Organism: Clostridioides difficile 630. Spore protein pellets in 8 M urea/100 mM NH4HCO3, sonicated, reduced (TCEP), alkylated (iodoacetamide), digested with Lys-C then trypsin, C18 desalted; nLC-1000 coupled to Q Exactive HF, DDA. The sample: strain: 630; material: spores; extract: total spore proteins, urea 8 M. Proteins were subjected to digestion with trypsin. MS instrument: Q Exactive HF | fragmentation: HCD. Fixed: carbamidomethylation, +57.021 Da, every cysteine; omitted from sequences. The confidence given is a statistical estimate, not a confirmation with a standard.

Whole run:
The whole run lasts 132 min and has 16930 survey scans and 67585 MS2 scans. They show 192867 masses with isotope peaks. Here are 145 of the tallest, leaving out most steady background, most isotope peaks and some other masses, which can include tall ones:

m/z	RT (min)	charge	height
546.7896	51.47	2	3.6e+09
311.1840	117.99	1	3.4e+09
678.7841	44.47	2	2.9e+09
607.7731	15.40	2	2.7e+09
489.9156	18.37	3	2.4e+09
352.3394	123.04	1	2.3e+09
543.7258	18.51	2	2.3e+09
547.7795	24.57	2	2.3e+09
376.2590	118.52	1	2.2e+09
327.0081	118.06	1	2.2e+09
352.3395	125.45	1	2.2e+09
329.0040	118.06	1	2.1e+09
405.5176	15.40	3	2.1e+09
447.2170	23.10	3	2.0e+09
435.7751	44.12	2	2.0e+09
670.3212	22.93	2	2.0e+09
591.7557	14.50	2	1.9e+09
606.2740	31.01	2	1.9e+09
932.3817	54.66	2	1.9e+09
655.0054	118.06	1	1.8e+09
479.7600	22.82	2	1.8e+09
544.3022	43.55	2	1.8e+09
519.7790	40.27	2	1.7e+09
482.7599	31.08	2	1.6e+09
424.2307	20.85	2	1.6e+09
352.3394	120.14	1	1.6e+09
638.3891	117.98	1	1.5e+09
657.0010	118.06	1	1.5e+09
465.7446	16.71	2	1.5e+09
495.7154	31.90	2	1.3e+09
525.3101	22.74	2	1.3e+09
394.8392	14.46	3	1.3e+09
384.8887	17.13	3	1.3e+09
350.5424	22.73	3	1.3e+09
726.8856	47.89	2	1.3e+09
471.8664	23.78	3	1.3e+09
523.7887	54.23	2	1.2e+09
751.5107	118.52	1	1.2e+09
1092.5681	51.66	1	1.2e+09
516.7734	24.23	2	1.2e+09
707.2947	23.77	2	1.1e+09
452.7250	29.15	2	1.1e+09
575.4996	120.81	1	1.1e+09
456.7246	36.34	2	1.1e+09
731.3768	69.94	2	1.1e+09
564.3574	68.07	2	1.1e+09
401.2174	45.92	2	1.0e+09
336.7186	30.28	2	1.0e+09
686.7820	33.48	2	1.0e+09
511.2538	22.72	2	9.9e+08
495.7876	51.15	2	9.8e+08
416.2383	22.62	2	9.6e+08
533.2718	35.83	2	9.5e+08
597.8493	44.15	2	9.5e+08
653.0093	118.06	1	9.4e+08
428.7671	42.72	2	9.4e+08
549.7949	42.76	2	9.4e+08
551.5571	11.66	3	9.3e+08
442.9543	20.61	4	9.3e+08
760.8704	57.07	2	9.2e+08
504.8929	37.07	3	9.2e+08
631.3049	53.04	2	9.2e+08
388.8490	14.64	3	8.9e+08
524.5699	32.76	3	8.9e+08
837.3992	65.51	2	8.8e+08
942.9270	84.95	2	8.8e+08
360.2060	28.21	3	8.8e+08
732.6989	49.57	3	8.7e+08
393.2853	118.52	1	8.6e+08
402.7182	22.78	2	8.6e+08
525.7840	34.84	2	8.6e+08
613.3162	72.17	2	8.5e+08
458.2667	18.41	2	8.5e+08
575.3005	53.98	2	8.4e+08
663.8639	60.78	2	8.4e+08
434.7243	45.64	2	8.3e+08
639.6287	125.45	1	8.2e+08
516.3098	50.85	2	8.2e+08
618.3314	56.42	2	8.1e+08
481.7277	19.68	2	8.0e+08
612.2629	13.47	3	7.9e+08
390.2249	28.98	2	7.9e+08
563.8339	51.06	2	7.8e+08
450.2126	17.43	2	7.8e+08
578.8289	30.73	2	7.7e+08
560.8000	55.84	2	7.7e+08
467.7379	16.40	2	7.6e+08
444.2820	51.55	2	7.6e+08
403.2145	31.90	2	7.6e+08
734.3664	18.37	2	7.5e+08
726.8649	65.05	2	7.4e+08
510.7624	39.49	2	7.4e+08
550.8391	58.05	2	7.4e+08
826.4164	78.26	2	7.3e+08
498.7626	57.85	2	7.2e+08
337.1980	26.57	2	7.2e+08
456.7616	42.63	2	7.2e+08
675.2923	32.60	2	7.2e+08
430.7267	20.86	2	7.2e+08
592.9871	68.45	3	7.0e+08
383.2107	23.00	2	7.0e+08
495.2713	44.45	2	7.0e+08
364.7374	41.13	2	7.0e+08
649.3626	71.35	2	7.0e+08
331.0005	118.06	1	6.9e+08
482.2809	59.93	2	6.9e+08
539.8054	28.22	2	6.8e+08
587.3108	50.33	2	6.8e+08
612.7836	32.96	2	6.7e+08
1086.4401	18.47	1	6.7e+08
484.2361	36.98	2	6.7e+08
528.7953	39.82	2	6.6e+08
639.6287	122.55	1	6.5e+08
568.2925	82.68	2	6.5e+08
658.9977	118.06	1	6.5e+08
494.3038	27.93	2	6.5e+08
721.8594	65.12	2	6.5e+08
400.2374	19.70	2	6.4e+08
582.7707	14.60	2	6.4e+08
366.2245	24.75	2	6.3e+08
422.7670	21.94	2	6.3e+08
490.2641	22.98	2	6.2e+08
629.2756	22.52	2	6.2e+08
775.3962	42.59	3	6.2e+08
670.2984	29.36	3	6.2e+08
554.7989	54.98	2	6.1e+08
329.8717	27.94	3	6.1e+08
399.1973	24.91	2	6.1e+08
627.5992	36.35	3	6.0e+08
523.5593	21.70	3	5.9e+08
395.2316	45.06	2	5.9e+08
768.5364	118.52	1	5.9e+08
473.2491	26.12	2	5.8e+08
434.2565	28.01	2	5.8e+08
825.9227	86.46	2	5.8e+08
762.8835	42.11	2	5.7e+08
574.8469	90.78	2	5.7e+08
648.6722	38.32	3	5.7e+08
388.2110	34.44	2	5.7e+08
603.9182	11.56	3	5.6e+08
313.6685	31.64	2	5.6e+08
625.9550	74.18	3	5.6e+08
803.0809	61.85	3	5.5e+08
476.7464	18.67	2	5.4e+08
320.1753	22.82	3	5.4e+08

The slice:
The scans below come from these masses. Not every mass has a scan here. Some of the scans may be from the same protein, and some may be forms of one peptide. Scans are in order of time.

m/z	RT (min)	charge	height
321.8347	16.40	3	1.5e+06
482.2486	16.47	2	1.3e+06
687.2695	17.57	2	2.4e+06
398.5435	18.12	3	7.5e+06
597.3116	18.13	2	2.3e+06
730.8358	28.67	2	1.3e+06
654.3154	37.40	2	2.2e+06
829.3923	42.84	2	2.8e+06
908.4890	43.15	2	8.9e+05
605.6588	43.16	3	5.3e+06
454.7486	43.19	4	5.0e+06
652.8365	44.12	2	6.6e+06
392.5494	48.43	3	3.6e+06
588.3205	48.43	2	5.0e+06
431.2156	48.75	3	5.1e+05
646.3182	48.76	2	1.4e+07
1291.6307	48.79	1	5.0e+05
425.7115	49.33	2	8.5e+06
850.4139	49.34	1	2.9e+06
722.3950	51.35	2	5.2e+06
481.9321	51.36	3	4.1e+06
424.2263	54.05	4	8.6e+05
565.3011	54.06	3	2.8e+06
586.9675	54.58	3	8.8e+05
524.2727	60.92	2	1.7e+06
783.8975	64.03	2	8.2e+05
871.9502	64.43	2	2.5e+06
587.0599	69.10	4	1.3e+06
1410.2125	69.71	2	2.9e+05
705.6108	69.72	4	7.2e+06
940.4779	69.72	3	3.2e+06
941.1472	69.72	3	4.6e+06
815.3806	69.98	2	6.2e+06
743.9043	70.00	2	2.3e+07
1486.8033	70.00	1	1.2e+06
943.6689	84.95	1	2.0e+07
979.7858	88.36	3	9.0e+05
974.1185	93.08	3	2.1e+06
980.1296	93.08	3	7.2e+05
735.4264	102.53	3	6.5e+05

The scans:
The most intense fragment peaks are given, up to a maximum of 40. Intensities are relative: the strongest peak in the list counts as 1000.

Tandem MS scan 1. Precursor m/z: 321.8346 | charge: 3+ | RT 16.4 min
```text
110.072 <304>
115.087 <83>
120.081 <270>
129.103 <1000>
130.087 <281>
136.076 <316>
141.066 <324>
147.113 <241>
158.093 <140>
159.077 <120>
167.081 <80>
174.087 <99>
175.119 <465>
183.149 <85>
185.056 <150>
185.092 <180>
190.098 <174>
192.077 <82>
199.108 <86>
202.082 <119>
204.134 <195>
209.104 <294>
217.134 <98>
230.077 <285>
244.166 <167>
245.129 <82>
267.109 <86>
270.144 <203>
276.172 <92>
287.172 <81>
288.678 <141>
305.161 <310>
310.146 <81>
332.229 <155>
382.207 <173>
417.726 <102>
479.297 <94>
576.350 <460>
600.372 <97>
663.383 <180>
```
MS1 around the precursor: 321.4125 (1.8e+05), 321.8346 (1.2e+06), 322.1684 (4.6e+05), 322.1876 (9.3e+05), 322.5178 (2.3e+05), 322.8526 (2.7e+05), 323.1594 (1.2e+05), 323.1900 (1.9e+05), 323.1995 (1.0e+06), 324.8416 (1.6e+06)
Fragment assignments:
- 147.113: y1 +K
- 204.134: y2 +G
- 332.229: y3 +K
- 479.297: y4 +F
- 576.350: y5 +P
- 288.678: y5++
- 663.383: y6 +S
- 129.103: y1-H2O
- 130.087: y1-NH3
- 159.077: a2
- 120.081: imm(F)
First choice: ADNSPFKGK, 0.99

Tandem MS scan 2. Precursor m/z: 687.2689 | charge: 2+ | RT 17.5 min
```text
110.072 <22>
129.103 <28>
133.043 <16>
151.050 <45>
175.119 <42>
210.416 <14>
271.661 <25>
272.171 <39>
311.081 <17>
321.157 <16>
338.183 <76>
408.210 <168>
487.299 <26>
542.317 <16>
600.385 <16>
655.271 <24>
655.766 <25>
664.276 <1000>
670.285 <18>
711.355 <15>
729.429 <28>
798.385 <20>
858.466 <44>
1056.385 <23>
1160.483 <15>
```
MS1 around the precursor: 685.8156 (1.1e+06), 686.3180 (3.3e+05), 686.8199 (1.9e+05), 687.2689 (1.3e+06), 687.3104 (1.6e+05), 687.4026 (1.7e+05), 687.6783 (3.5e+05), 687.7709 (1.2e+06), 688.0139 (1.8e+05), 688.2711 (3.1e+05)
Fragment assignments: no ion series assigned
First choice: no reliable match

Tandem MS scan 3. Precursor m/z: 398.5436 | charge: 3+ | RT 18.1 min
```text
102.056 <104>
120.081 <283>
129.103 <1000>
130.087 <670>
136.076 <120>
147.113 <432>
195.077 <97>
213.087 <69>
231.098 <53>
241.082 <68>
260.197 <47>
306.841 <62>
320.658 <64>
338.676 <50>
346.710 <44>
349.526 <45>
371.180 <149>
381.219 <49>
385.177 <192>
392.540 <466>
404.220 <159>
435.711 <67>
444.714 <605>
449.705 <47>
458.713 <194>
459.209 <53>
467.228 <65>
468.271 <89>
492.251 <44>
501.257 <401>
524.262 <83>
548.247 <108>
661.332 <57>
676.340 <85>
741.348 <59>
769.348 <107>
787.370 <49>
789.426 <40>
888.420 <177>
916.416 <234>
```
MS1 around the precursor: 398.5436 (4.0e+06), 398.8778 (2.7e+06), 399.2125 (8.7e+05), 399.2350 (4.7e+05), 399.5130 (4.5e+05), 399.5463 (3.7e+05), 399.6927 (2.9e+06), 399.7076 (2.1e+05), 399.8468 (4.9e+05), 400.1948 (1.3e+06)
Fragment assignments:
- 147.113: y1 +K
- 260.197: y2 +I
- 346.710: y5++ +REF
- 404.220: y6++ +D
- 468.271: y7++ +K
- 787.370: b6
- 524.262: b8++ +FI
- 129.103: y1-H2O
- 130.087: y1-NH3
- 789.426: y6-H2O
- 241.082: b2-H2O
- 320.658: b5-H2O++
- 769.348: b6-H2O
- 385.177: b6-H2O++
- 916.416: b7-H2O
- 458.713: b7-H2O++
- 459.209: b7-NH3++
- 102.056: a1
- 231.098: a2
- 392.540: precursor-H2O+++
- 548.247: int(DREF)
- 120.081: imm(F)
First choice: EEKDREFIK, 0.99

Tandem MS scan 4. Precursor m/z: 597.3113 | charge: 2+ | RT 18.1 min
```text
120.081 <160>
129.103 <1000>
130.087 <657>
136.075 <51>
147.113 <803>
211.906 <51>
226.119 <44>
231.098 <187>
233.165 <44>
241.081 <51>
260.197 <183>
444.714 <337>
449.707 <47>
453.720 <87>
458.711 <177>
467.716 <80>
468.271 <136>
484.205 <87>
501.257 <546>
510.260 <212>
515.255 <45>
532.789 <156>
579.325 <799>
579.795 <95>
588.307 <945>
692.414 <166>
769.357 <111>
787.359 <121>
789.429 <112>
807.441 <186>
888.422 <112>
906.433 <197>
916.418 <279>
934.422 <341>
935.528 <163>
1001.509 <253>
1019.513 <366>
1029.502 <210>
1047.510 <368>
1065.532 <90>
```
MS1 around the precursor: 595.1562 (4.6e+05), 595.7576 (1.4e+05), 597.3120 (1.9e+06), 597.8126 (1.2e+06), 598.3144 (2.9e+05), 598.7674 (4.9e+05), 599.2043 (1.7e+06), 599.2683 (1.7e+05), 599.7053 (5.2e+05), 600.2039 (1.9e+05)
Same neutral mass as scan 3, in a different charge state and at about the same time. Shared peaks include that scan's b6, y1, y2 and y7++.
Fragment assignments:
- 147.113: y1 +K
- 260.197: y2 +I
- 692.414: y5 +REF
- 807.441: y6 +D
- 935.528: y7 +K
- 468.271: y7++
- 532.789: y8++ +E
- 787.359: b6
- 934.422: b7 +F
- 467.716: b7++
- 1047.510: b8 +I
- 129.103: y1-H2O
- 130.087: y1-NH3
- 789.429: y6-H2O
- 241.081: b2-H2O
- 484.205: b4-H2O
- 769.357: b6-H2O
- 916.418: b7-H2O
- 458.711: b7-H2O++
- 1029.502: b8-H2O
- 515.255: b8-H2O++
- 231.098: a2
- 906.433: a7
- 1019.513: a8
- 588.307: precursor-H2O++
- 120.081: imm(F)
First choice: EEKDREFIK, 0.99

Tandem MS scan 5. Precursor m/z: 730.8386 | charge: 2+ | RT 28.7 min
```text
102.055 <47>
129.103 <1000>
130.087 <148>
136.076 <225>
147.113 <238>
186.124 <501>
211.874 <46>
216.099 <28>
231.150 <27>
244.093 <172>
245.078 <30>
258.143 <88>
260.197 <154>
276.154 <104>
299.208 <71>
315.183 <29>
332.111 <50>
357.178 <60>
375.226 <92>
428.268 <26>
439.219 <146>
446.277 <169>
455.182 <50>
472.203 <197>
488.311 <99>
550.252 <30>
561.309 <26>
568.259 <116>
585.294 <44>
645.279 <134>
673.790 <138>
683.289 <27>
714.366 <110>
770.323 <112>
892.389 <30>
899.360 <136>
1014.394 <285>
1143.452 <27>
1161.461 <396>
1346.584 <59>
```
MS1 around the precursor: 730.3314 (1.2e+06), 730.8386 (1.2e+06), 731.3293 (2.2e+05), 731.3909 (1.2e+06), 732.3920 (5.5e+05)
Fragment assignments:
- 147.113: y1 +K
- 276.154: y2 +E
- 439.219: y3 +Y
- 568.259: y4 +E
- 683.289: y5 +D
- 770.323: y6 +S
- 899.360: y7 +E
- 1014.394: y8 +D
- 1161.461: y9 +F
- 645.279: y10++ +K
- 1346.584: y11 +G
- 673.790: y11++
- 299.208: b3 +IGK
- 446.277: b4 +F
- 561.309: b5 +D
- 129.103: y1-H2O
- 130.087: y1-NH3
- 258.143: y2-H2O
- 550.252: y4-H2O
- 1143.452: y9-H2O
- 428.268: b4-H2O
- 186.124: int(GK)
- 245.078: int(DE)
- 332.111: int(DES)
- 102.055: imm(E)
- 136.076: imm(Y)
First choice: IGKFDESDEYEK picked at isotope +1, 0.99

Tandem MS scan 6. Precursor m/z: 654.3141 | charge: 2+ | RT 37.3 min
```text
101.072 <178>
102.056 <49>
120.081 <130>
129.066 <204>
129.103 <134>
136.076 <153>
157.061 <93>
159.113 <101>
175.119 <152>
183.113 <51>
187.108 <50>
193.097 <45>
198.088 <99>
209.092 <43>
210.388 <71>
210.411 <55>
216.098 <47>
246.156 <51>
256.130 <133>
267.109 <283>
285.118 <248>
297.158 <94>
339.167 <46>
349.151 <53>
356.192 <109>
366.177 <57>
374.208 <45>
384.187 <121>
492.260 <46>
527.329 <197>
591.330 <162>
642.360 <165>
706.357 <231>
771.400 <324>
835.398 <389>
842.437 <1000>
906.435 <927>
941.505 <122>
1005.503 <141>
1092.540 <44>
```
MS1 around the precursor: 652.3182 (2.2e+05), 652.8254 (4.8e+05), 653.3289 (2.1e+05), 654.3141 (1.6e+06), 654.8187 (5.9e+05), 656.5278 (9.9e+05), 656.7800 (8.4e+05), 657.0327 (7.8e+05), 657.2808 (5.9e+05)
Fragment assignments:
- 175.119: y1 +R
- 246.156: y2 +A
- 492.260: y4 +M(ox)V
- 591.330: y5 +V
- 706.357: y6 +D
- 835.398: y7 +E
- 906.435: y8 +A
- 1005.503: y9 +V
- 1092.540: y10 +S
- 129.066: b2 +GA
- 216.098: b3 +S
- 527.329: y5-CH4SO
- 642.360: y6-CH4SO
- 771.400: y7-CH4SO
- 842.437: y8-CH4SO
- 941.505: y9-CH4SO
- 198.088: b3-H2O
- 285.118: b4-H2O
- 384.187: b5-H2O
- 101.072: a2
- 159.113: int(SV-CO)
- 187.108: int(SV)
- 102.056: imm(E)
First choice: GASSVAEDVM(ox)VAR, 0.99

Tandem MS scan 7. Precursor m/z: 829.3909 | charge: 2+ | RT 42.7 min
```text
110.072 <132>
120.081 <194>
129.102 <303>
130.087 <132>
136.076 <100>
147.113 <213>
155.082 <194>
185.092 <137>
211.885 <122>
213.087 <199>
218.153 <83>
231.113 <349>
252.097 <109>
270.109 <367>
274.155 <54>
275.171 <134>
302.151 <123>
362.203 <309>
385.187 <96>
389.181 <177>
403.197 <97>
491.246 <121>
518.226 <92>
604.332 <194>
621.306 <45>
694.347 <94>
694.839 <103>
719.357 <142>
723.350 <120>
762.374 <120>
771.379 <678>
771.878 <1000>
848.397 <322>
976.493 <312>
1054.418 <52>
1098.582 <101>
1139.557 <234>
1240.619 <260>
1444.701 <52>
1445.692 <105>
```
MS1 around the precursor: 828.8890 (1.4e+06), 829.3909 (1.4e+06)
Fragment assignments:
- 147.113: y1 +K
- 218.153: y2 +A
- 275.171: y3 +G
- 362.203: y4 +S
- 491.246: y5 +E
- 604.332: y6 +I
- 719.357: y7 +D
- 848.397: y8 +E
- 976.493: y9 +K
- 1139.557: y10 +Y
- 1240.619: y11 +T
- 694.347: y12++ +F
- 1444.701: y13 +G
- 771.379: y14++ +P
- 213.087: b2 +DP
- 270.109: b3 +G
- 518.226: b5 +FT
- 129.102: y1-H2O
- 130.087: y1-NH3
- 762.374: y14-H2O++
- 252.097: b3-H2O
- 185.092: a2
- 155.082: int(PG)
- 302.151: int(PGF)
- 403.197: int(PGFT)
- 120.081: imm(F)
- 136.076: imm(Y)
- 771.878: y14++ isotope
- 1445.692: y13 isotope
First choice: DPGFTYKEDIESGAK picked at isotope +1, 0.99

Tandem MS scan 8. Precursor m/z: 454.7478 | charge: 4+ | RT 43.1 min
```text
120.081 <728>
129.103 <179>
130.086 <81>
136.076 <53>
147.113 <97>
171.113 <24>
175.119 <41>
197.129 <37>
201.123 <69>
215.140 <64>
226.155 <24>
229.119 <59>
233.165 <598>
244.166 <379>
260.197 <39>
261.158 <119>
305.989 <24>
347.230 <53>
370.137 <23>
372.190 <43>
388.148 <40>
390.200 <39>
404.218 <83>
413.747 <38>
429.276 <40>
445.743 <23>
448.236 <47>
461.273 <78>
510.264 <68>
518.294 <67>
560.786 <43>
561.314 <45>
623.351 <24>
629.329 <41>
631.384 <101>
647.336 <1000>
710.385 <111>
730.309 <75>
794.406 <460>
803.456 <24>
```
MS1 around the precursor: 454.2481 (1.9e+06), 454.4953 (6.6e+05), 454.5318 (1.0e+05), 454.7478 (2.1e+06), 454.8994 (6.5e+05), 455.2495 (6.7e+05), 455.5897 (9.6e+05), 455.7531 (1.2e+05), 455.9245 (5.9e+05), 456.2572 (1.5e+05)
Fragment assignments:
- 147.113: y1 +K
- 261.158: y2 +N
- 390.200: y3 +E
- 518.294: y4 +K
- 631.384: y5 +I
- 429.276: y7++ +LI
- 730.309: b6
- 129.103: y1-H2O
- 130.086: y1-NH3
- 372.190: y3-H2O
First choice: SQRDENIDLIIKENK picked at isotope +1, 0.90

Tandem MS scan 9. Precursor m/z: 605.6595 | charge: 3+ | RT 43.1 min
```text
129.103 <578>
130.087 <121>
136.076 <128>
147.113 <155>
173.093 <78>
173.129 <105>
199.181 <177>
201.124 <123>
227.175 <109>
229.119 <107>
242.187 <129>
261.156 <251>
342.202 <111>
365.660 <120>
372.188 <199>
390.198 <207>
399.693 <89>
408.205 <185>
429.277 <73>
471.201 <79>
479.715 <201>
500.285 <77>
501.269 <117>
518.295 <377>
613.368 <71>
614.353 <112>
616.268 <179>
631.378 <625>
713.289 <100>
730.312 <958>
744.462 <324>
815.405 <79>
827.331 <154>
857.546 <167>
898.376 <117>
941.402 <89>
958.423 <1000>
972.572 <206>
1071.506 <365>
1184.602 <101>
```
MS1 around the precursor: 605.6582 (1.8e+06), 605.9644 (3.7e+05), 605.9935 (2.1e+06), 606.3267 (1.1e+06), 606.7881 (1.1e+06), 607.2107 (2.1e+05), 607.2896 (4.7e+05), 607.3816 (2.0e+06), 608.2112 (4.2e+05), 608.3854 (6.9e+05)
Fragment assignments:
- 147.113: y1 +K
- 261.156: y2 +N
- 390.198: y3 +E
- 518.295: y4 +K
- 631.378: y5 +I
- 744.462: y6 +I
- 857.546: y7 +L
- 429.277: y7++
- 972.572: y8 +D
- 616.268: b5
- 730.312: b6 +N
- 365.660: b6++
- 958.423: b8 +ID
- 479.715: b8++
- 1071.506: b9 +L
- 1184.602: b10 +I
- 129.103: y1-H2O
- 130.087: y1-NH3
- 372.188: y3-H2O
- 500.285: y4-H2O
- 501.269: y4-NH3
- 613.368: y5-H2O
- 614.353: y5-NH3
- 713.289: b6-NH3
- 941.402: b8-NH3
- 471.201: b8-NH3++
- 199.181: int(LI-CO)
- 201.124: int(ID-CO)
- 227.175: int(LI)
- 229.119: int(ID)
- 242.187: int(IK)
- 342.202: int(IDL)
First choice: SQRDENIDLIIKENK, 0.99

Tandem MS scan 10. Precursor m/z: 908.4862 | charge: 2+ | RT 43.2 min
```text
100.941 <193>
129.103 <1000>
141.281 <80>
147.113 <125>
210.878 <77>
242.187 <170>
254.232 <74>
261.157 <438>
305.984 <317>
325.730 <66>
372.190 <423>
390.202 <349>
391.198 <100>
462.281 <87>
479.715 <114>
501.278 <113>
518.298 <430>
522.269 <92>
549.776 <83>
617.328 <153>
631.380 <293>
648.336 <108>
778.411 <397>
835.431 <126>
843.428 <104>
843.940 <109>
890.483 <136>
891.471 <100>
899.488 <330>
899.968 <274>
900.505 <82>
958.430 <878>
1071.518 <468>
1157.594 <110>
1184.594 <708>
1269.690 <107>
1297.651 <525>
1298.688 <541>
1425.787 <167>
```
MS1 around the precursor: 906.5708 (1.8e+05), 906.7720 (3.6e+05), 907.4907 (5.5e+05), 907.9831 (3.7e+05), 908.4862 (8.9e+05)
Fragment assignments:
- 147.113: y1 +K
- 261.157: y2 +N
- 390.202: y3 +E
- 518.298: y4 +K
- 631.380: y5 +I
- 958.430: b8
- 479.715: b8++
- 1071.518: b9 +L
- 1184.594: b10 +I
- 1425.787: b12 +IK
- 129.103: y1-H2O
- 372.190: y3-H2O
- 899.488: precursor-NH3++
- 242.187: int(IK)
First choice: SQRDENIDLIIKENK picked at isotope +1, 0.99

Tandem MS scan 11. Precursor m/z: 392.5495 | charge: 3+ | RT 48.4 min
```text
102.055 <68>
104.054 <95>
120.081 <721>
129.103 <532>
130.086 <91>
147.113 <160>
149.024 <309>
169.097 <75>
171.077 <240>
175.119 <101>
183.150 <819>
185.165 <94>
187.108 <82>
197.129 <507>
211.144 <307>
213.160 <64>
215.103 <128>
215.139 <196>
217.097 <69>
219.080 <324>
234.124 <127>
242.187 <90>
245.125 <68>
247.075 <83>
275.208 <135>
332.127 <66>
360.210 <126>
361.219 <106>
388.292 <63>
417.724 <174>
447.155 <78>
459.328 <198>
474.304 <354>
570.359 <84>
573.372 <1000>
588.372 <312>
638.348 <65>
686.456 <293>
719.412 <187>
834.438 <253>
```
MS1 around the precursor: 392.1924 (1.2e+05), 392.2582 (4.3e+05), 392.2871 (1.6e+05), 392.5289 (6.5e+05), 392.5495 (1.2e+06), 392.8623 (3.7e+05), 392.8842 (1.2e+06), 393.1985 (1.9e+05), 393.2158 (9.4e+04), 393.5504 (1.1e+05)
Fragment assignments:
- 147.113: y1 +K
- 275.208: y2 +K
- 388.292: y3 +L
- 459.328: y4 +A
- 588.372: y5 +E
- 719.412: y6 +M
- 360.210: y6++
- 834.438: y7 +D
- 417.724: y7++
- 129.103: y1-H2O
- 130.086: y1-NH3
- 570.359: y5-H2O
- 102.055: a1
- 215.139: a2
- 332.127: int(MEA)
- 447.155: int(DMEA)
- 104.054: imm(M)
First choice: ELVDMEALKK, 0.99

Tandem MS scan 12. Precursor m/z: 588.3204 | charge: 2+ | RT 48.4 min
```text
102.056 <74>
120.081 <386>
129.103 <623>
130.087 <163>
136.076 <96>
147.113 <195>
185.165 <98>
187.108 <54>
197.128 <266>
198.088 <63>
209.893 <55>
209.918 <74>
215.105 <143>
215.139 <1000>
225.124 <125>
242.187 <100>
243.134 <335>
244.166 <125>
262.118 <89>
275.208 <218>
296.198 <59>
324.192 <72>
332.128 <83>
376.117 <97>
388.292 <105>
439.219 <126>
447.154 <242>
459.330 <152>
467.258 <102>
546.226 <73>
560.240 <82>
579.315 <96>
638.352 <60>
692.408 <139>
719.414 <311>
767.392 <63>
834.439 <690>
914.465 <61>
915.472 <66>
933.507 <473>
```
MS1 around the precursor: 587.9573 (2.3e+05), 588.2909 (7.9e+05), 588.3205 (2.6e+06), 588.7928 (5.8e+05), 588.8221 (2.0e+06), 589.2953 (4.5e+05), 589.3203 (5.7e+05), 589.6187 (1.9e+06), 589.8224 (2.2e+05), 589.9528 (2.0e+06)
The same neutral mass as scan 11, in a different charge state and at about the same time. Recurring here: scan 11's y1, y2, y3, y4, y6 and y7.
Fragment assignments:
- 147.113: y1 +K
- 275.208: y2 +K
- 388.292: y3 +L
- 459.330: y4 +A
- 719.414: y6 +ME
- 834.439: y7 +D
- 933.507: y8 +V
- 467.258: y8++
- 243.134: b2 +EL
- 129.103: y1-H2O
- 130.087: y1-NH3
- 225.124: b2-H2O
- 324.192: b3-H2O
- 439.219: b4-H2O
- 102.056: a1
- 215.139: a2
- 579.315: precursor-H2O++
- 187.108: int(VD-CO)
- 215.105: int(VD)
- 242.187: int(LK)
- 332.128: int(MEA)
- 376.117: int(DME)
- 447.154: int(DMEA)
First choice: ELVDMEALKK, 0.99

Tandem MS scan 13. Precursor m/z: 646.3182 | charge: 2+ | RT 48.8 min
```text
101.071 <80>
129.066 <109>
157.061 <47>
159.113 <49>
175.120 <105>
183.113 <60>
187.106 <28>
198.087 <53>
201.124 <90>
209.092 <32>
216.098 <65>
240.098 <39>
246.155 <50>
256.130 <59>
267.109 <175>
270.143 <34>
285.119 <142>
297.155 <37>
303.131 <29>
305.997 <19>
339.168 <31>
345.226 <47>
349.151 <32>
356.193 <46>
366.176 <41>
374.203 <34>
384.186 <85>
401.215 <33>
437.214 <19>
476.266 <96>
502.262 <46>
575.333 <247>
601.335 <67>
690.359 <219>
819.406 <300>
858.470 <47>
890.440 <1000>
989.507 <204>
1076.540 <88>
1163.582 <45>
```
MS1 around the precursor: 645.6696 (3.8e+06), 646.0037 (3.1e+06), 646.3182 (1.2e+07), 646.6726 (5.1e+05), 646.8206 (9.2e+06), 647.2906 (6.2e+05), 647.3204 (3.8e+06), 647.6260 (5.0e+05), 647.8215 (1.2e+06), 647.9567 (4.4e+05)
Compared with scan 6, this peptide measures about 15.99 Da lighter. Shared peaks include that scan's b2, b3, y1 and y2. Moved by the same mass: that scan's y4 to 476.266, y5 to 575.333, y6 to 690.359, y7 to 819.406, y8 to 890.440.
Fragment assignments:
- 175.120: y1 +R
- 246.155: y2 +A
- 345.226: y3 +V
- 476.266: y4 +M
- 575.333: y5 +V
- 690.359: y6 +D
- 819.406: y7 +E
- 890.440: y8 +A
- 989.507: y9 +V
- 1076.540: y10 +S
- 1163.582: y11 +S
- 129.066: b2 +GA
- 216.098: b3 +S
- 303.131: b4 +S
- 437.214: y8-NH3++
- 198.087: b3-H2O
- 285.119: b4-H2O
- 384.186: b5-H2O
- 101.071: a2
- 159.113: int(SV-CO)
- 187.106: int(SV)
First choice: GASSVAEDVMVAR, 0.99
Likely interfering peptide: EVLGEHVNQAGSLVTPER/3 at m/z 645.67, with y3 401.215, y4 502.262, y5 601.335, y8 858.470

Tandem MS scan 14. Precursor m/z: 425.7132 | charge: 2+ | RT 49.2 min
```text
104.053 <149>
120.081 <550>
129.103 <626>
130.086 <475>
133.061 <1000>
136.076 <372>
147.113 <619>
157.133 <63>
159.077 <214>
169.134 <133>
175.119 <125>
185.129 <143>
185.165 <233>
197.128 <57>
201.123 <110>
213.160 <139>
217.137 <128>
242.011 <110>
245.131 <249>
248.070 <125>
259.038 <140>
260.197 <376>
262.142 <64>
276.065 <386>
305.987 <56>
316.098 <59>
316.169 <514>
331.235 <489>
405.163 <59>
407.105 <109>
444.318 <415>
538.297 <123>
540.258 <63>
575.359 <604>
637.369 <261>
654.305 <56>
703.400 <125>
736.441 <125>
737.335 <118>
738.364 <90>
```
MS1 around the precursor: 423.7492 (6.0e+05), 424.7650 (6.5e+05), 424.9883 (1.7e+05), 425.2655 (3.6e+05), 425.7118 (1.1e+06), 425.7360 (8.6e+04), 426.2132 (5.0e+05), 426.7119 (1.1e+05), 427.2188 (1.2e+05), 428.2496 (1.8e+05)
Fragment assignments:
- 147.113: y1 +K
- 260.197: y2 +L
- 331.235: y3 +A
- 444.318: y4 +L
- 575.359: y5 +M
- 276.065: b2 +DC
- 407.105: b3 +M
- 129.103: y1-H2O
- 130.086: y1-NH3
- 248.070: a2
- 316.169: int(MLA)
- 405.163: int(CML)
- 104.053: imm(M)
First choice: DCMLALK, 0.99

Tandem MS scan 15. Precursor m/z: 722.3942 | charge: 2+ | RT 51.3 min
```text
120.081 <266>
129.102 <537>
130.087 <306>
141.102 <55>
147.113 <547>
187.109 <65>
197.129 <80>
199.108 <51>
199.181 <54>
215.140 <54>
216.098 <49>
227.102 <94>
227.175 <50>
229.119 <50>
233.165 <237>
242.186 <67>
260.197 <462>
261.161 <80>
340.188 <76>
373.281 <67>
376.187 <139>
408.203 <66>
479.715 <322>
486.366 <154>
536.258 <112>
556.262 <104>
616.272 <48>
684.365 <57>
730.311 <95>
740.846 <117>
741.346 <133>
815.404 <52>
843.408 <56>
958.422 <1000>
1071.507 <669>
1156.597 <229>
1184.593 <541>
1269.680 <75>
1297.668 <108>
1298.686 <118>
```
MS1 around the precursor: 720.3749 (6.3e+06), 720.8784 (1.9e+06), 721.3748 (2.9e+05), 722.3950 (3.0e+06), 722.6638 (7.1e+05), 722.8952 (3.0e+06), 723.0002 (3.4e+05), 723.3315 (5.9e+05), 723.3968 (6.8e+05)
Against scan 9, the neutral mass is about 371.18 Da lighter. The peaks in common include scan 9's b5, b6, b8, b8++, b9, b10 and y1. Moved by the same mass: that scan's y5 to 260.197 (y2 here), y6 to 373.281 (y3 here), y7 to 486.366 (y4 here).
Fragment assignments:
- 147.113: y1 +K
- 260.197: y2 +I
- 373.281: y3 +I
- 486.366: y4 +L
- 216.098: b2 +SQ
- 616.272: b5 +RDE
- 730.311: b6 +N
- 958.422: b8 +ID
- 479.715: b8++
- 1071.507: b9 +L
- 536.258: b9++
- 1184.593: b10 +I
- 1297.668: b11 +I
- 129.102: y1-H2O
- 130.087: y1-NH3
- 242.186: y2-H2O
- 1156.597: a10
- 1269.680: a11
- 199.181: int(LI-CO)
- 227.175: int(LI)
- 229.119: int(ID)
First choice: SQRDENIDLIIK, 0.99

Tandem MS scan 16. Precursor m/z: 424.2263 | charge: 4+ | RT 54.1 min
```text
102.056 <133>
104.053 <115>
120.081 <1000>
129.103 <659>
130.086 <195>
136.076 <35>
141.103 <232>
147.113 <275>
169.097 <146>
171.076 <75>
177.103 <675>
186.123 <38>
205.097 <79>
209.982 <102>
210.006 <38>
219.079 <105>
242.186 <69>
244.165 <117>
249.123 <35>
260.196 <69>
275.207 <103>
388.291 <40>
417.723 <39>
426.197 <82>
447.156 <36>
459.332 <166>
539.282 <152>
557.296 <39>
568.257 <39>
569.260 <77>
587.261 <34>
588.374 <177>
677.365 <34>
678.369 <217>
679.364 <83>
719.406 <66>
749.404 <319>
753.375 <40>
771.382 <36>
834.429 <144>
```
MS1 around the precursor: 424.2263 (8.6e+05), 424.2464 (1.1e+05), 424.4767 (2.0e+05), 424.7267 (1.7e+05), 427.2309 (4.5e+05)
Compared with scan 11, the neutral mass is about 518.25 Da heavier. Shared peaks include that scan's y1, y2, y3, y4, y5, y6, y7 and y7++.
Fragment assignments:
- 147.113: y1 +K
- 275.207: y2 +K
- 388.291: y3 +L
- 459.332: y4 +A
- 588.374: y5 +E
- 719.406: y6 +M
- 834.429: y7 +D
- 417.723: y7++
- 205.097: b2 +GF
- 129.103: y1-H2O
- 130.086: y1-NH3
- 177.103: a2
- 186.123: int(GK)
- 242.186: int(LK)
- 447.156: int(DMEA)
- 102.056: imm(E)
- 104.053: imm(M)
- 120.081: imm(F)
First choice: GFEGKELVDMEALKK, 0.99

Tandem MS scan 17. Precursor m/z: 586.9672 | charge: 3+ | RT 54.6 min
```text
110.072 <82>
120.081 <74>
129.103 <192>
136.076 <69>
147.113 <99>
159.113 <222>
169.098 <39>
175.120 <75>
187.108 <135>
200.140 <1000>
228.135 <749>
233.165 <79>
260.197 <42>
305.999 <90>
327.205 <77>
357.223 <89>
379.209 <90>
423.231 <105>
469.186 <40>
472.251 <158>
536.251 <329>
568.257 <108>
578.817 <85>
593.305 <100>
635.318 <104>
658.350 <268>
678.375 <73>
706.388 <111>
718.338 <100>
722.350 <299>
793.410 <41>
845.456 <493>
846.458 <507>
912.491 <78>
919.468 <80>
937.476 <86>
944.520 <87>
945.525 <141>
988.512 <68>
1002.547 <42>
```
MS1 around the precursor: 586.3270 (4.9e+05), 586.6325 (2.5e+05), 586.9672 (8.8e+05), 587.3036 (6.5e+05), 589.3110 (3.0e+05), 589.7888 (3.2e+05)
Fragment assignments:
- 175.120: y1 +R
- 536.251: y4 +DM(ox)V
- 635.318: y5 +V
- 722.350: y6 +S
- 593.305: b5
- 706.388: b6 +I
- 937.476: b9 +SSG
- 357.223: y3-CH4SO
- 472.251: y4-CH4SO
- 658.350: y6-CH4SO
- 988.512: y10-CH4SO
- 919.468: b9-H2O
- 187.108: a2
- 379.209: int(IQH)
- 110.072: imm(H)
First choice: VDIQHISSGVSVDM(ox)VR picked at isotope +1, 0.99

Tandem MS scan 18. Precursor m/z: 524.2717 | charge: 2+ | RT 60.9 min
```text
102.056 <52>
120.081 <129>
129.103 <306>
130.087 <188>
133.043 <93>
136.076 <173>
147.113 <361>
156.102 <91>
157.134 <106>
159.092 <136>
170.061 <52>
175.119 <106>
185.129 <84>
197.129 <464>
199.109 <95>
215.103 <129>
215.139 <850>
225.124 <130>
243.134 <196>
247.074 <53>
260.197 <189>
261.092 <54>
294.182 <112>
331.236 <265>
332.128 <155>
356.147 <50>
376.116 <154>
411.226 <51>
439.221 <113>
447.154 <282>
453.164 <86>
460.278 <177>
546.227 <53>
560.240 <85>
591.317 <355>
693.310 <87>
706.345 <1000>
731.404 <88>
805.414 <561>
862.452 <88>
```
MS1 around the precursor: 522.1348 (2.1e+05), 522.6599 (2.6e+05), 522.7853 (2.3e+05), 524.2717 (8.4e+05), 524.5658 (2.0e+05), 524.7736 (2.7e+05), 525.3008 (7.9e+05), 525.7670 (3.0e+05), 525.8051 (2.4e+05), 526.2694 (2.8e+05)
Relative to scan 12, this peptide measures about 128.10 Da lighter. The peaks in common include that scan's b2 and y1. Moved by the same mass: scan 12's y3 to 260.197 (y2 here), y4 to 331.236 (y3 here), y6 to 591.317 (y5 here), y7 to 706.345 (y6 here), y8 to 805.414 (y7 here).
Fragment assignments:
- 147.113: y1 +K
- 260.197: y2 +L
- 331.236: y3 +A
- 460.278: y4 +E
- 591.317: y5 +M
- 706.345: y6 +D
- 805.414: y7 +V
- 243.134: b2 +EL
- 129.103: y1-H2O
- 130.087: y1-NH3
- 225.124: b2-H2O
- 439.221: b4-H2O
- 102.056: a1
- 215.139: a2
- 157.134: int(AL-CO)
- 185.129: int(AL)
- 215.103: int(VD)
- 247.074: int(DM)
- 261.092: int(ME)
- 332.128: int(MEA)
- 376.116: int(DME)
- 447.154: int(DMEA)
First choice: ELVDMEALK, 0.99

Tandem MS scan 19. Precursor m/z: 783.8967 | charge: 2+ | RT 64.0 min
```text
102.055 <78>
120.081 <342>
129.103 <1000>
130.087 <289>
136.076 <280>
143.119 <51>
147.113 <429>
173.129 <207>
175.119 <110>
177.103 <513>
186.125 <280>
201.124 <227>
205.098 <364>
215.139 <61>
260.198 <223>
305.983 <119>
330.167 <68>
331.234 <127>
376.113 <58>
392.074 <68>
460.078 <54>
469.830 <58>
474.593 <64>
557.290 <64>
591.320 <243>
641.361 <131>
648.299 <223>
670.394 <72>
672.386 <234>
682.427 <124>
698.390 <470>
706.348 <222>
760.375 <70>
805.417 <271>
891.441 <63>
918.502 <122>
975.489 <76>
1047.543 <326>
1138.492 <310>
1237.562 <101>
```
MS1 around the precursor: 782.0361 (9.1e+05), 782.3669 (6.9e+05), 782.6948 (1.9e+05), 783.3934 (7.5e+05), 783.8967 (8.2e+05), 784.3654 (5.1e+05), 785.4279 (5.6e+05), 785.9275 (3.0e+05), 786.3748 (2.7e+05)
Fragment assignments:
- 147.113: y1 +K
- 260.198: y2 +L
- 331.234: y3 +A
- 591.320: y5 +ME
- 706.348: y6 +D
- 805.417: y7 +V
- 918.502: y8 +L
- 1047.543: y9 +E
- 205.098: b2 +GF
- 648.299: b6
- 975.489: b9 +LVD
- 129.103: y1-H2O
- 130.087: y1-NH3
- 177.103: a2
- 186.125: int(GK)
- 102.055: imm(E)
- 120.081: imm(F)
First choice: GFEGKELVDMEALK picked at isotope +1, 0.99

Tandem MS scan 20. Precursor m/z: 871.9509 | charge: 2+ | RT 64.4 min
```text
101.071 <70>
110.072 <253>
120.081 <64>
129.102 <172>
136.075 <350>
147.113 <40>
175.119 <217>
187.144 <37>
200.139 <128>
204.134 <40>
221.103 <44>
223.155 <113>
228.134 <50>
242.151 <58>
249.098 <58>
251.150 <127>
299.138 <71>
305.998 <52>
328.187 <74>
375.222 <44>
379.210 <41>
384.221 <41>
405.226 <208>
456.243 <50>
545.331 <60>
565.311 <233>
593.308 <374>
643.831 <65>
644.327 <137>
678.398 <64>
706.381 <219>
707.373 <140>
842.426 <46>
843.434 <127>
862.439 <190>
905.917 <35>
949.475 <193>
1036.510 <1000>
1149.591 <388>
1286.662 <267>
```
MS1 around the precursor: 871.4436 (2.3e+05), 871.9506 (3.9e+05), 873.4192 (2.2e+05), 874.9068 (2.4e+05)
Fragment assignments:
- 175.119: y1 +R
- 405.226: y3 +MV
- 862.439: y8
- 949.475: y9 +S
- 1036.510: y10 +S
- 1149.591: y11 +I
- 1286.662: y12 +H
- 643.831: y12++
- 328.187: b3 +VDI
- 456.243: b4 +Q
- 593.308: b5 +H
- 706.381: b6 +I
- 565.311: a5
- 678.398: a6
- 223.155: int(HI-CO)
- 242.151: int(IQ)
- 251.150: int(HI)
- 379.210: int(IQH)
- 101.071: imm(Q)
- 110.072: imm(H)
- 644.327: y12++ isotope
First choice: VDIQHISSGVSVDMVR picked at isotope +1, 0.99

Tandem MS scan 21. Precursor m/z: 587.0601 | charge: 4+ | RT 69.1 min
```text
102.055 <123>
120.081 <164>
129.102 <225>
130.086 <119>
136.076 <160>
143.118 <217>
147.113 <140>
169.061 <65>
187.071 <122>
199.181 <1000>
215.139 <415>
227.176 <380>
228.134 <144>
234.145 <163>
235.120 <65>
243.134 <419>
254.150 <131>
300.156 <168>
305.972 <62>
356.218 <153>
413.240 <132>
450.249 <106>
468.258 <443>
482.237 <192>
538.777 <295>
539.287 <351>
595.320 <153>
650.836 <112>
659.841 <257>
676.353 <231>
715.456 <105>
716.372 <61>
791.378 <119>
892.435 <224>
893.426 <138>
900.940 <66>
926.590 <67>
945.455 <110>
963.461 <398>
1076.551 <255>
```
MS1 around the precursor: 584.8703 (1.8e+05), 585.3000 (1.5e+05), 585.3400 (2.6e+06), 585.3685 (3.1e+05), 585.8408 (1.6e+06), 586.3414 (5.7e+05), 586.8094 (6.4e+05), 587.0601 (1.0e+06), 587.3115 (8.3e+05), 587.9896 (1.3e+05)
Fragment assignments:
- 147.113: y1 +K
- 234.145: y2 +S
- 468.258: y4 +PH
- 676.353: y6 +HA
- 791.378: y7 +D
- 892.435: y8 +T
- 963.461: y9 +A
- 482.237: y9++
- 1076.551: y10 +I
- 538.777: y10++
- 595.320: y11++ +I
- 659.841: y12++ +E
- 227.176: b2 +II
- 356.218: b3 +E
- 413.240: b4 +G
- 129.102: y1-H2O
- 130.086: y1-NH3
- 450.249: y4-H2O
- 945.455: y9-H2O
- 650.836: y12-H2O++
- 900.940: y17-H2O++
- 199.181: a2
- 169.061: int(EG-H2O)
- 187.071: int(EG)
- 215.139: int(TI)
- 228.134: int(LN)
- 235.120: int(PH)
- 243.134: int(IE)
- 300.156: int(IEG)
- 102.055: imm(E)
First choice: IIEGLNDGTIEIIATDHAPHSK picked at isotope +1, 0.98

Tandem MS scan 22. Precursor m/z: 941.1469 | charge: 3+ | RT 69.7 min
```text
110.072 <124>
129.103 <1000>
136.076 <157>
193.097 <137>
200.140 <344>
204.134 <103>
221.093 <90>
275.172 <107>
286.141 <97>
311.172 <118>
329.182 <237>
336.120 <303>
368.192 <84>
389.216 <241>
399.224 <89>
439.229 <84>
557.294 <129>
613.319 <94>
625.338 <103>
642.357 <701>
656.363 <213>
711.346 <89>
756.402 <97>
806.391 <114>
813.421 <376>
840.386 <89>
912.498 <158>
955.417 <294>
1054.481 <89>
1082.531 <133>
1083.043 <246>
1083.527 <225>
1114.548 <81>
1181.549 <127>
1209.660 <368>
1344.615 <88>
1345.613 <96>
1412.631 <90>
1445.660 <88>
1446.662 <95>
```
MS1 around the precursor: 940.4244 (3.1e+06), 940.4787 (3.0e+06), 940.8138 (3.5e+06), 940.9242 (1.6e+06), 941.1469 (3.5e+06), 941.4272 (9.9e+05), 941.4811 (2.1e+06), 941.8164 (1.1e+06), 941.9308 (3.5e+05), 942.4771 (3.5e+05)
Fragment assignments:
- 204.134: y2 +GK
- 275.172: y3 +A
- 389.216: y4 +N
- 642.357: y7 +PGV
- 756.402: y8 +N
- 813.421: y9 +G
- 912.498: y10 +V
- 1209.660: y13 +PSL
- 1082.531: y21++
- 200.140: b2 +AK
- 329.182: b3 +E
- 557.294: b5 +LD
- 656.363: b6 +V
- 129.103: y1-H2O
- 625.338: y7-NH3
- 311.172: b3-H2O
- 368.192: int(VGNP)
- 439.229: int(PGVNA)
- 711.346: int(PLSFHE)
- 110.072: imm(H)
- 1083.043: y21++ isotope
First choice: AKELDVPLSFHEEDPSLVGNPGVNAGK picked at isotope +2, 0.90

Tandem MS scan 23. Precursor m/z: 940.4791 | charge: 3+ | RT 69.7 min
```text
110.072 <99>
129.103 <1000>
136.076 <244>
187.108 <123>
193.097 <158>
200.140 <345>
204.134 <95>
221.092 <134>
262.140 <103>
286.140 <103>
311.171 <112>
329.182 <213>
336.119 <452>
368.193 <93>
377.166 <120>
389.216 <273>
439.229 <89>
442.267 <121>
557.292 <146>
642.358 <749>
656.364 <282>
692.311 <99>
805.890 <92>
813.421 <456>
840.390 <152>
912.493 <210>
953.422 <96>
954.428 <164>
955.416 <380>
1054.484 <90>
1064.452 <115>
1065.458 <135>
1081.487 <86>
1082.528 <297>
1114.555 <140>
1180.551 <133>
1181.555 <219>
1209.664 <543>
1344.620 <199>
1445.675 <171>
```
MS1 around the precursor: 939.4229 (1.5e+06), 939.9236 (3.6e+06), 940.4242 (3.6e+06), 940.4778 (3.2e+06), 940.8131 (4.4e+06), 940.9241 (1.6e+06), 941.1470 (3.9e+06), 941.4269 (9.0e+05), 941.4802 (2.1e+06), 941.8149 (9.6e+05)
Fragment assignments:
- 204.134: y2 +GK
- 389.216: y4 +NA
- 642.358: y7 +PGV
- 813.421: y9 +GN
- 912.493: y10 +V
- 1209.664: y13 +PSL
- 1082.528: y21++
- 200.140: b2 +AK
- 329.182: b3 +E
- 442.267: b4 +L
- 557.292: b5 +D
- 656.364: b6 +V
- 805.890: b14++
- 129.103: y1-H2O
- 187.108: y2-NH3
- 311.171: b3-H2O
- 368.193: int(VGNP)
- 439.229: int(PGVNA)
- 110.072: imm(H)
First choice: AKELDVPLSFHEEDPSLVGNPGVNAGK, 0.90

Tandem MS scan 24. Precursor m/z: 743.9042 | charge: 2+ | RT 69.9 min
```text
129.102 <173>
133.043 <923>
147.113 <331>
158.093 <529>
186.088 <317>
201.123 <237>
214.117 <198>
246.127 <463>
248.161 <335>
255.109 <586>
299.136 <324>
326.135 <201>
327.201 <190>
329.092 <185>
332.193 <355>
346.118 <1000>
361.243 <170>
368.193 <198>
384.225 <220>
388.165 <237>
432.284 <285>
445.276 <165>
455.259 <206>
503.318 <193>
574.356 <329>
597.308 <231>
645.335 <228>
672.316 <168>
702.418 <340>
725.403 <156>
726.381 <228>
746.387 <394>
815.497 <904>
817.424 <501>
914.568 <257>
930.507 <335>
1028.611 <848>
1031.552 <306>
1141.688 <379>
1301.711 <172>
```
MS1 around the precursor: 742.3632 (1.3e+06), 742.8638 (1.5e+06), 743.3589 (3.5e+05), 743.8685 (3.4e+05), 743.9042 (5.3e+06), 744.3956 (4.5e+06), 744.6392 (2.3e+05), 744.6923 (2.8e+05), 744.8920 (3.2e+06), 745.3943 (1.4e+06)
Fragment assignments:
- 147.113: y1 +K
- 248.161: y2 +T
- 361.243: y3 +I
- 432.284: y4 +A
- 503.318: y5 +A
- 574.356: y6 +A
- 702.418: y7 +Q
- 815.497: y8 +L
- 914.568: y9 +V
- 1028.611: y10 +N
- 1141.688: y11 +I
- 1301.711: y12 +C
- 186.088: b2 +NA
- 346.118: b3 +C
- 672.316: b6 +INV
- 129.102: y1-H2O
- 329.092: b3-NH3
- 158.093: a2
- 214.117: int(NV)
- 327.201: int(INV)
- 384.225: int(LQAA)
- 388.165: int(CIN)
- 455.259: int(NVLQ)
- 133.043: imm(C(cam))
First choice: NACINVLQAAAITK, 0.99
Likely interfering peptide: EVDLTLATGGPGMVK/2 at m/z 744.39, with y7 645.335, y8 746.387, y9 817.424, y10 930.507, y11 1031.552

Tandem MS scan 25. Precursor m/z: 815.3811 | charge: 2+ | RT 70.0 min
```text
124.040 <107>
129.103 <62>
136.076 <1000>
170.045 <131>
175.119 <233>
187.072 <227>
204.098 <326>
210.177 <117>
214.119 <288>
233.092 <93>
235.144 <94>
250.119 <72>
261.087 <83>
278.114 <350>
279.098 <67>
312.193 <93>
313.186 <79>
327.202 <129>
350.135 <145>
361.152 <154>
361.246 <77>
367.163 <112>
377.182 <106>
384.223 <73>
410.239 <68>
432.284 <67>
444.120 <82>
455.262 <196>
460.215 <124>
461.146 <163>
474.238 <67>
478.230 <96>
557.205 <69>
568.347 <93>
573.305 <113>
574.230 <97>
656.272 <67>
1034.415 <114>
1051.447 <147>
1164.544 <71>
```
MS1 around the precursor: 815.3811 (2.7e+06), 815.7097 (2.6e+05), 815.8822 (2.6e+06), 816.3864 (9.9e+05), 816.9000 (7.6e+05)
Fragment assignments:
- 204.098: y2 +NA
- 367.163: y3 +Y
- 214.119: b2 +VN
- 377.182: b3 +Y
- 478.230: b4 +T
- 1051.447: b9
- 1164.544: b10 +I
- 187.072: y2-NH3
- 350.135: y3-NH3
- 460.215: b4-H2O
- 573.305: b5-H2O
- 1034.415: b9-NH3
- 250.119: int(NY-CO)
- 278.114: int(NY)
- 461.146: int(CNGE)
- 136.076: imm(Y)
First choice: VNYTICNGEIVYNA, 0.99

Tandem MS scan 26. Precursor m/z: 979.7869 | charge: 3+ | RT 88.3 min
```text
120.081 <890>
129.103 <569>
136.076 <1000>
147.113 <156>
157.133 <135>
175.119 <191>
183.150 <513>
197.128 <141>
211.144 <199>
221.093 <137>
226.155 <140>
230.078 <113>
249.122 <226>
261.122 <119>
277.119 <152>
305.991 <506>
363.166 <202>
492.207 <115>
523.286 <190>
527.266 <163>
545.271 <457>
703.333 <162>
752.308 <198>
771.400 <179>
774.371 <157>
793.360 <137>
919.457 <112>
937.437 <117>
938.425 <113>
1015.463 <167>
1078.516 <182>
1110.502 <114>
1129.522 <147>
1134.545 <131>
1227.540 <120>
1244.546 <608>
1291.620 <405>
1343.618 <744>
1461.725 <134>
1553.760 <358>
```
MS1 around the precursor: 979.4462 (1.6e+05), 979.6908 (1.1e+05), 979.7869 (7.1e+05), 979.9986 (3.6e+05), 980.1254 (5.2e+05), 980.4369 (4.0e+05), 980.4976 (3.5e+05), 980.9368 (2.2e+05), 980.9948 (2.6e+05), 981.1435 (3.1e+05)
Fragment assignments:
- 147.113: y1 +K
- 523.286: y4 +NYV
- 771.400: y6 +TF
- 1015.463: y8 +ED
- 1129.522: y9 +N
- 1244.546: y10 +D
- 1343.618: y11 +V
- 1553.760: y13 +PI
- 363.166: b4
- 129.103: y1-H2O
- 1227.540: y10-NH3
- 545.271: b6-H2O
- 183.150: int(PI-CO)
- 211.144: int(PI)
- 230.078: int(DN)
- 249.122: int(FT)
- 120.081: imm(F)
- 136.076: imm(Y)
First choice: GGFTTVICM(ox)ANTNPIVDNEDTFNYVK picked at isotope +1, 0.85

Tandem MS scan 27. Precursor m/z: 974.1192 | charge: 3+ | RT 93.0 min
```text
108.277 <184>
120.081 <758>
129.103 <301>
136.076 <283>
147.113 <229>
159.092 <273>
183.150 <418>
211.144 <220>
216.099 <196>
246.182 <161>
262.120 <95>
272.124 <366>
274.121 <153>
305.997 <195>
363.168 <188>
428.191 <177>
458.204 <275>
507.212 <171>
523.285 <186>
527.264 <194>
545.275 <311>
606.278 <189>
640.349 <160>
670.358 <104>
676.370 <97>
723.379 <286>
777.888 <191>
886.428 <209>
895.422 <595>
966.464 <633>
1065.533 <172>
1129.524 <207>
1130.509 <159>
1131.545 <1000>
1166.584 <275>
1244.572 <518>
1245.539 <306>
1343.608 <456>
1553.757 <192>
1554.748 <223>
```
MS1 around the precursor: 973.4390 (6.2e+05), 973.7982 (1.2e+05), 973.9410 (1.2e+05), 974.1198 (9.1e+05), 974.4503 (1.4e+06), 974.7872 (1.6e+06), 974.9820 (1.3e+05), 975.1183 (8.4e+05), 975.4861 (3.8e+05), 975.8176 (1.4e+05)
Fragment assignments:
- 147.113: y1 +K
- 246.182: y2 +V
- 523.285: y4 +NY
- 670.358: y5 +F
- 886.428: y7 +DT
- 1129.524: y9 +NE
- 1343.608: y11 +VD
- 1553.757: y13 +PI
- 262.120: b3 +GGF
- 363.168: b4 +T
- 676.370: b7 +TVI
- 129.103: y1-H2O
- 545.275: b6-H2O
- 120.081: imm(F)
- 136.076: imm(Y)
- 1554.748: y13 isotope
First choice: GGFTTVICMANTNPIVDNEDTFNYVK, 0.90

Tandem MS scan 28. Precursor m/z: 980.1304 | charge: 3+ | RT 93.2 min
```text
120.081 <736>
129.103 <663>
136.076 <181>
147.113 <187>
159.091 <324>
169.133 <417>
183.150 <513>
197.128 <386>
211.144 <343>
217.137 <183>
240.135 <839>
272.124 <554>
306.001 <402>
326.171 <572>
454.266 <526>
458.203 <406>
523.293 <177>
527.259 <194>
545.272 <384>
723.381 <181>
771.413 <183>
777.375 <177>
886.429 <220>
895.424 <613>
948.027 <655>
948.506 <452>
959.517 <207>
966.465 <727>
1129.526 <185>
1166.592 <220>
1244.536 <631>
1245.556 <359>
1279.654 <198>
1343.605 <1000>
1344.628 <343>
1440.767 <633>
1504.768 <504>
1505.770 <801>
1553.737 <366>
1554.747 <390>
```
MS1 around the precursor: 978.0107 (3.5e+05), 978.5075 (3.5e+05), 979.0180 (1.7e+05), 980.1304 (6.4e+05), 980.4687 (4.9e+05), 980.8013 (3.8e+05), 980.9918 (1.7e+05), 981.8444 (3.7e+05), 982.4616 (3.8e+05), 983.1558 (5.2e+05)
Fragment assignments:
- 147.113: y1 +K
- 523.293: y4 +NYV
- 771.413: y6 +TF
- 886.429: y7 +D
- 1129.526: y9 +NE
- 1244.536: y10 +D
- 1343.605: y11 +V
- 1553.737: y13 +PI
- 777.375: y13++
- 129.103: y1-H2O
- 545.272: b6-H2O
- 120.081: imm(F)
- 136.076: imm(Y)
- 1554.747: y13 isotope
First choice: GGFTTVICM(ox)ANTNPIVDNEDTFNYVK picked at isotope +2, 0.80; else GGFTTVICM(ox)ANTN(deam)PIVDNEDTFNYVK picked at isotope +1, 0.05
A deamidated peptide is hard to tell from a heavier isotope of the unmodified one.

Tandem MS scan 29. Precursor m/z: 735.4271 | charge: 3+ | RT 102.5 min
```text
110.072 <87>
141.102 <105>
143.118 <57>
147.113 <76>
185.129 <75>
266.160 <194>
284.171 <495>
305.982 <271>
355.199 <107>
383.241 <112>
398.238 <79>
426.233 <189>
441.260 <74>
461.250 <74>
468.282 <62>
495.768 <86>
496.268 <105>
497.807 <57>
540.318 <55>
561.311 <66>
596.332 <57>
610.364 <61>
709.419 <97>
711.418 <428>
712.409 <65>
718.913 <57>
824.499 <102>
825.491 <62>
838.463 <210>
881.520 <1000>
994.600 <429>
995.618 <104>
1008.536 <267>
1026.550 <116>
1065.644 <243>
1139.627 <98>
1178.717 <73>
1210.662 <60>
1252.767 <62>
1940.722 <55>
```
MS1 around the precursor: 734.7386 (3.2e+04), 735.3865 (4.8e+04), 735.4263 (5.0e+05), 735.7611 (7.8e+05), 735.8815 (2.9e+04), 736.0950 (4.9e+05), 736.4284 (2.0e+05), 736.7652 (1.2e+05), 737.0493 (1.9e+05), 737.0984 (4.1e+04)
Fragment assignments:
- 147.113: y1 +K
- 284.171: y2 +H
- 383.241: y3 +V
- 610.364: y5 +NL
- 711.418: y6 +T
- 824.499: y7 +I
- 881.520: y8 +G
- 441.260: y8++
- 994.600: y9 +L
- 497.807: y9++
- 1065.644: y10 +A
- 1178.717: y11 +L
- 426.233: b5
- 596.332: b7 +IG
- 709.419: b8 +L
- 838.463: b9 +E
- 1026.550: b11 +TS
- 1139.627: b12 +L
- 1210.662: b13 +A
- 266.160: y2-H2O
- 1008.536: b11-H2O
- 141.102: a2
- 398.238: a5
- 185.129: int(LA)
- 355.199: int(PSGI)
- 468.282: int(PSGII)
- 110.072: imm(H)
First choice: APSGIIGLETSLALGITNLVHK, 0.98

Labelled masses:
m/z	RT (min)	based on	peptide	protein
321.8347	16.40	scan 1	ADNSPFKGK	pyrC
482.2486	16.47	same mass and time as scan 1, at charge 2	ADNSPFKGK	pyrC
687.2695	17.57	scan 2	unknown	-
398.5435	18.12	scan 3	EEKDREFIK	pyrC
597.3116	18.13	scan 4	EEKDREFIK	pyrC
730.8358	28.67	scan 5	IGKFDESDEYEK picked at isotope +1	pyrC
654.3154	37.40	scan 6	GASSVAEDVM(ox)VAR	pyrC
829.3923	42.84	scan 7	DPGFTYKEDIESGAK picked at isotope +1	pyrC
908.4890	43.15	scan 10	SQRDENIDLIIKENK picked at isotope +1	pyrC
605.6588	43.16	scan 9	SQRDENIDLIIKENK	pyrC
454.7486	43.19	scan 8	SQRDENIDLIIKENK picked at isotope +1	pyrC
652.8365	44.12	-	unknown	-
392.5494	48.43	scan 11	ELVDMEALKK	pyrC
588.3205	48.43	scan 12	ELVDMEALKK	pyrC
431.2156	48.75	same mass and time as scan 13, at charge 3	GASSVAEDVMVAR	pyrC
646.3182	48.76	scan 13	GASSVAEDVMVAR	pyrC
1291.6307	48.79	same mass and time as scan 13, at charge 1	GASSVAEDVMVAR	pyrC
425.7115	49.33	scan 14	DCMLALK	pyrC
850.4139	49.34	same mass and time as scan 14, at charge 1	DCMLALK	pyrC
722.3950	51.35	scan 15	SQRDENIDLIIK	pyrC
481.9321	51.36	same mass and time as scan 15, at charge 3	SQRDENIDLIIK	pyrC
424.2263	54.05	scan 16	GFEGKELVDMEALKK	pyrC
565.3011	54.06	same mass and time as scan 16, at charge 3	GFEGKELVDMEALKK	pyrC
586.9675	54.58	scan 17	VDIQHISSGVSVDM(ox)VR picked at isotope +1	pyrC
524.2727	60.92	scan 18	ELVDMEALK	pyrC
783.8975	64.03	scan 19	GFEGKELVDMEALK picked at isotope +1	pyrC
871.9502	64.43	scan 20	VDIQHISSGVSVDMVR picked at isotope +1	pyrC
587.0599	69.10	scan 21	IIEGLNDGTIEIIATDHAPHSK picked at isotope +1	pyrC
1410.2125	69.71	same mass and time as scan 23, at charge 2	AKELDVPLSFHEEDPSLVGNPGVNAGK	pyrC
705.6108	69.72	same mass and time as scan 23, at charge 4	AKELDVPLSFHEEDPSLVGNPGVNAGK	pyrC
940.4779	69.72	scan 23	AKELDVPLSFHEEDPSLVGNPGVNAGK	pyrC
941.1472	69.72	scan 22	AKELDVPLSFHEEDPSLVGNPGVNAGK picked at isotope +2	pyrC
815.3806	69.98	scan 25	VNYTICNGEIVYNA	pyrC
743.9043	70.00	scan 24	NACINVLQAAAITK	pyrC
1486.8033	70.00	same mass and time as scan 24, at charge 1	NACINVLQAAAITK	pyrC
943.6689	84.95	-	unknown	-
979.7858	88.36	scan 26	GGFTTVICM(ox)ANTNPIVDNEDTFNYVK picked at isotope +1	pyrC
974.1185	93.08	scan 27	GGFTTVICMANTNPIVDNEDTFNYVK	pyrC
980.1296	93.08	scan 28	GGFTTVICM(ox)ANTNPIVDNEDTFNYVK picked at isotope +2 (uncertain)	pyrC
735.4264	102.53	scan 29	APSGIIGLETSLALGITNLVHK	pyrC

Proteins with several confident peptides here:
- Scans 1, 3, 4, 5, 6, 7, 8, 9, 10, 11, 12, 13, 14, 15, 16, 17, 18, 19, 20, 21, 22, 23, 24, 25, 26, 27, 28 and 29: 19 peptides of Dihydroorotase (pyrC, Q18C47). These scans cover residues 14-28, 32-43, 65-79, 84-109, 114-142, 168-194, 203-222, 227-242, 289-341, 394-402 and 408-421 of its 421 residues.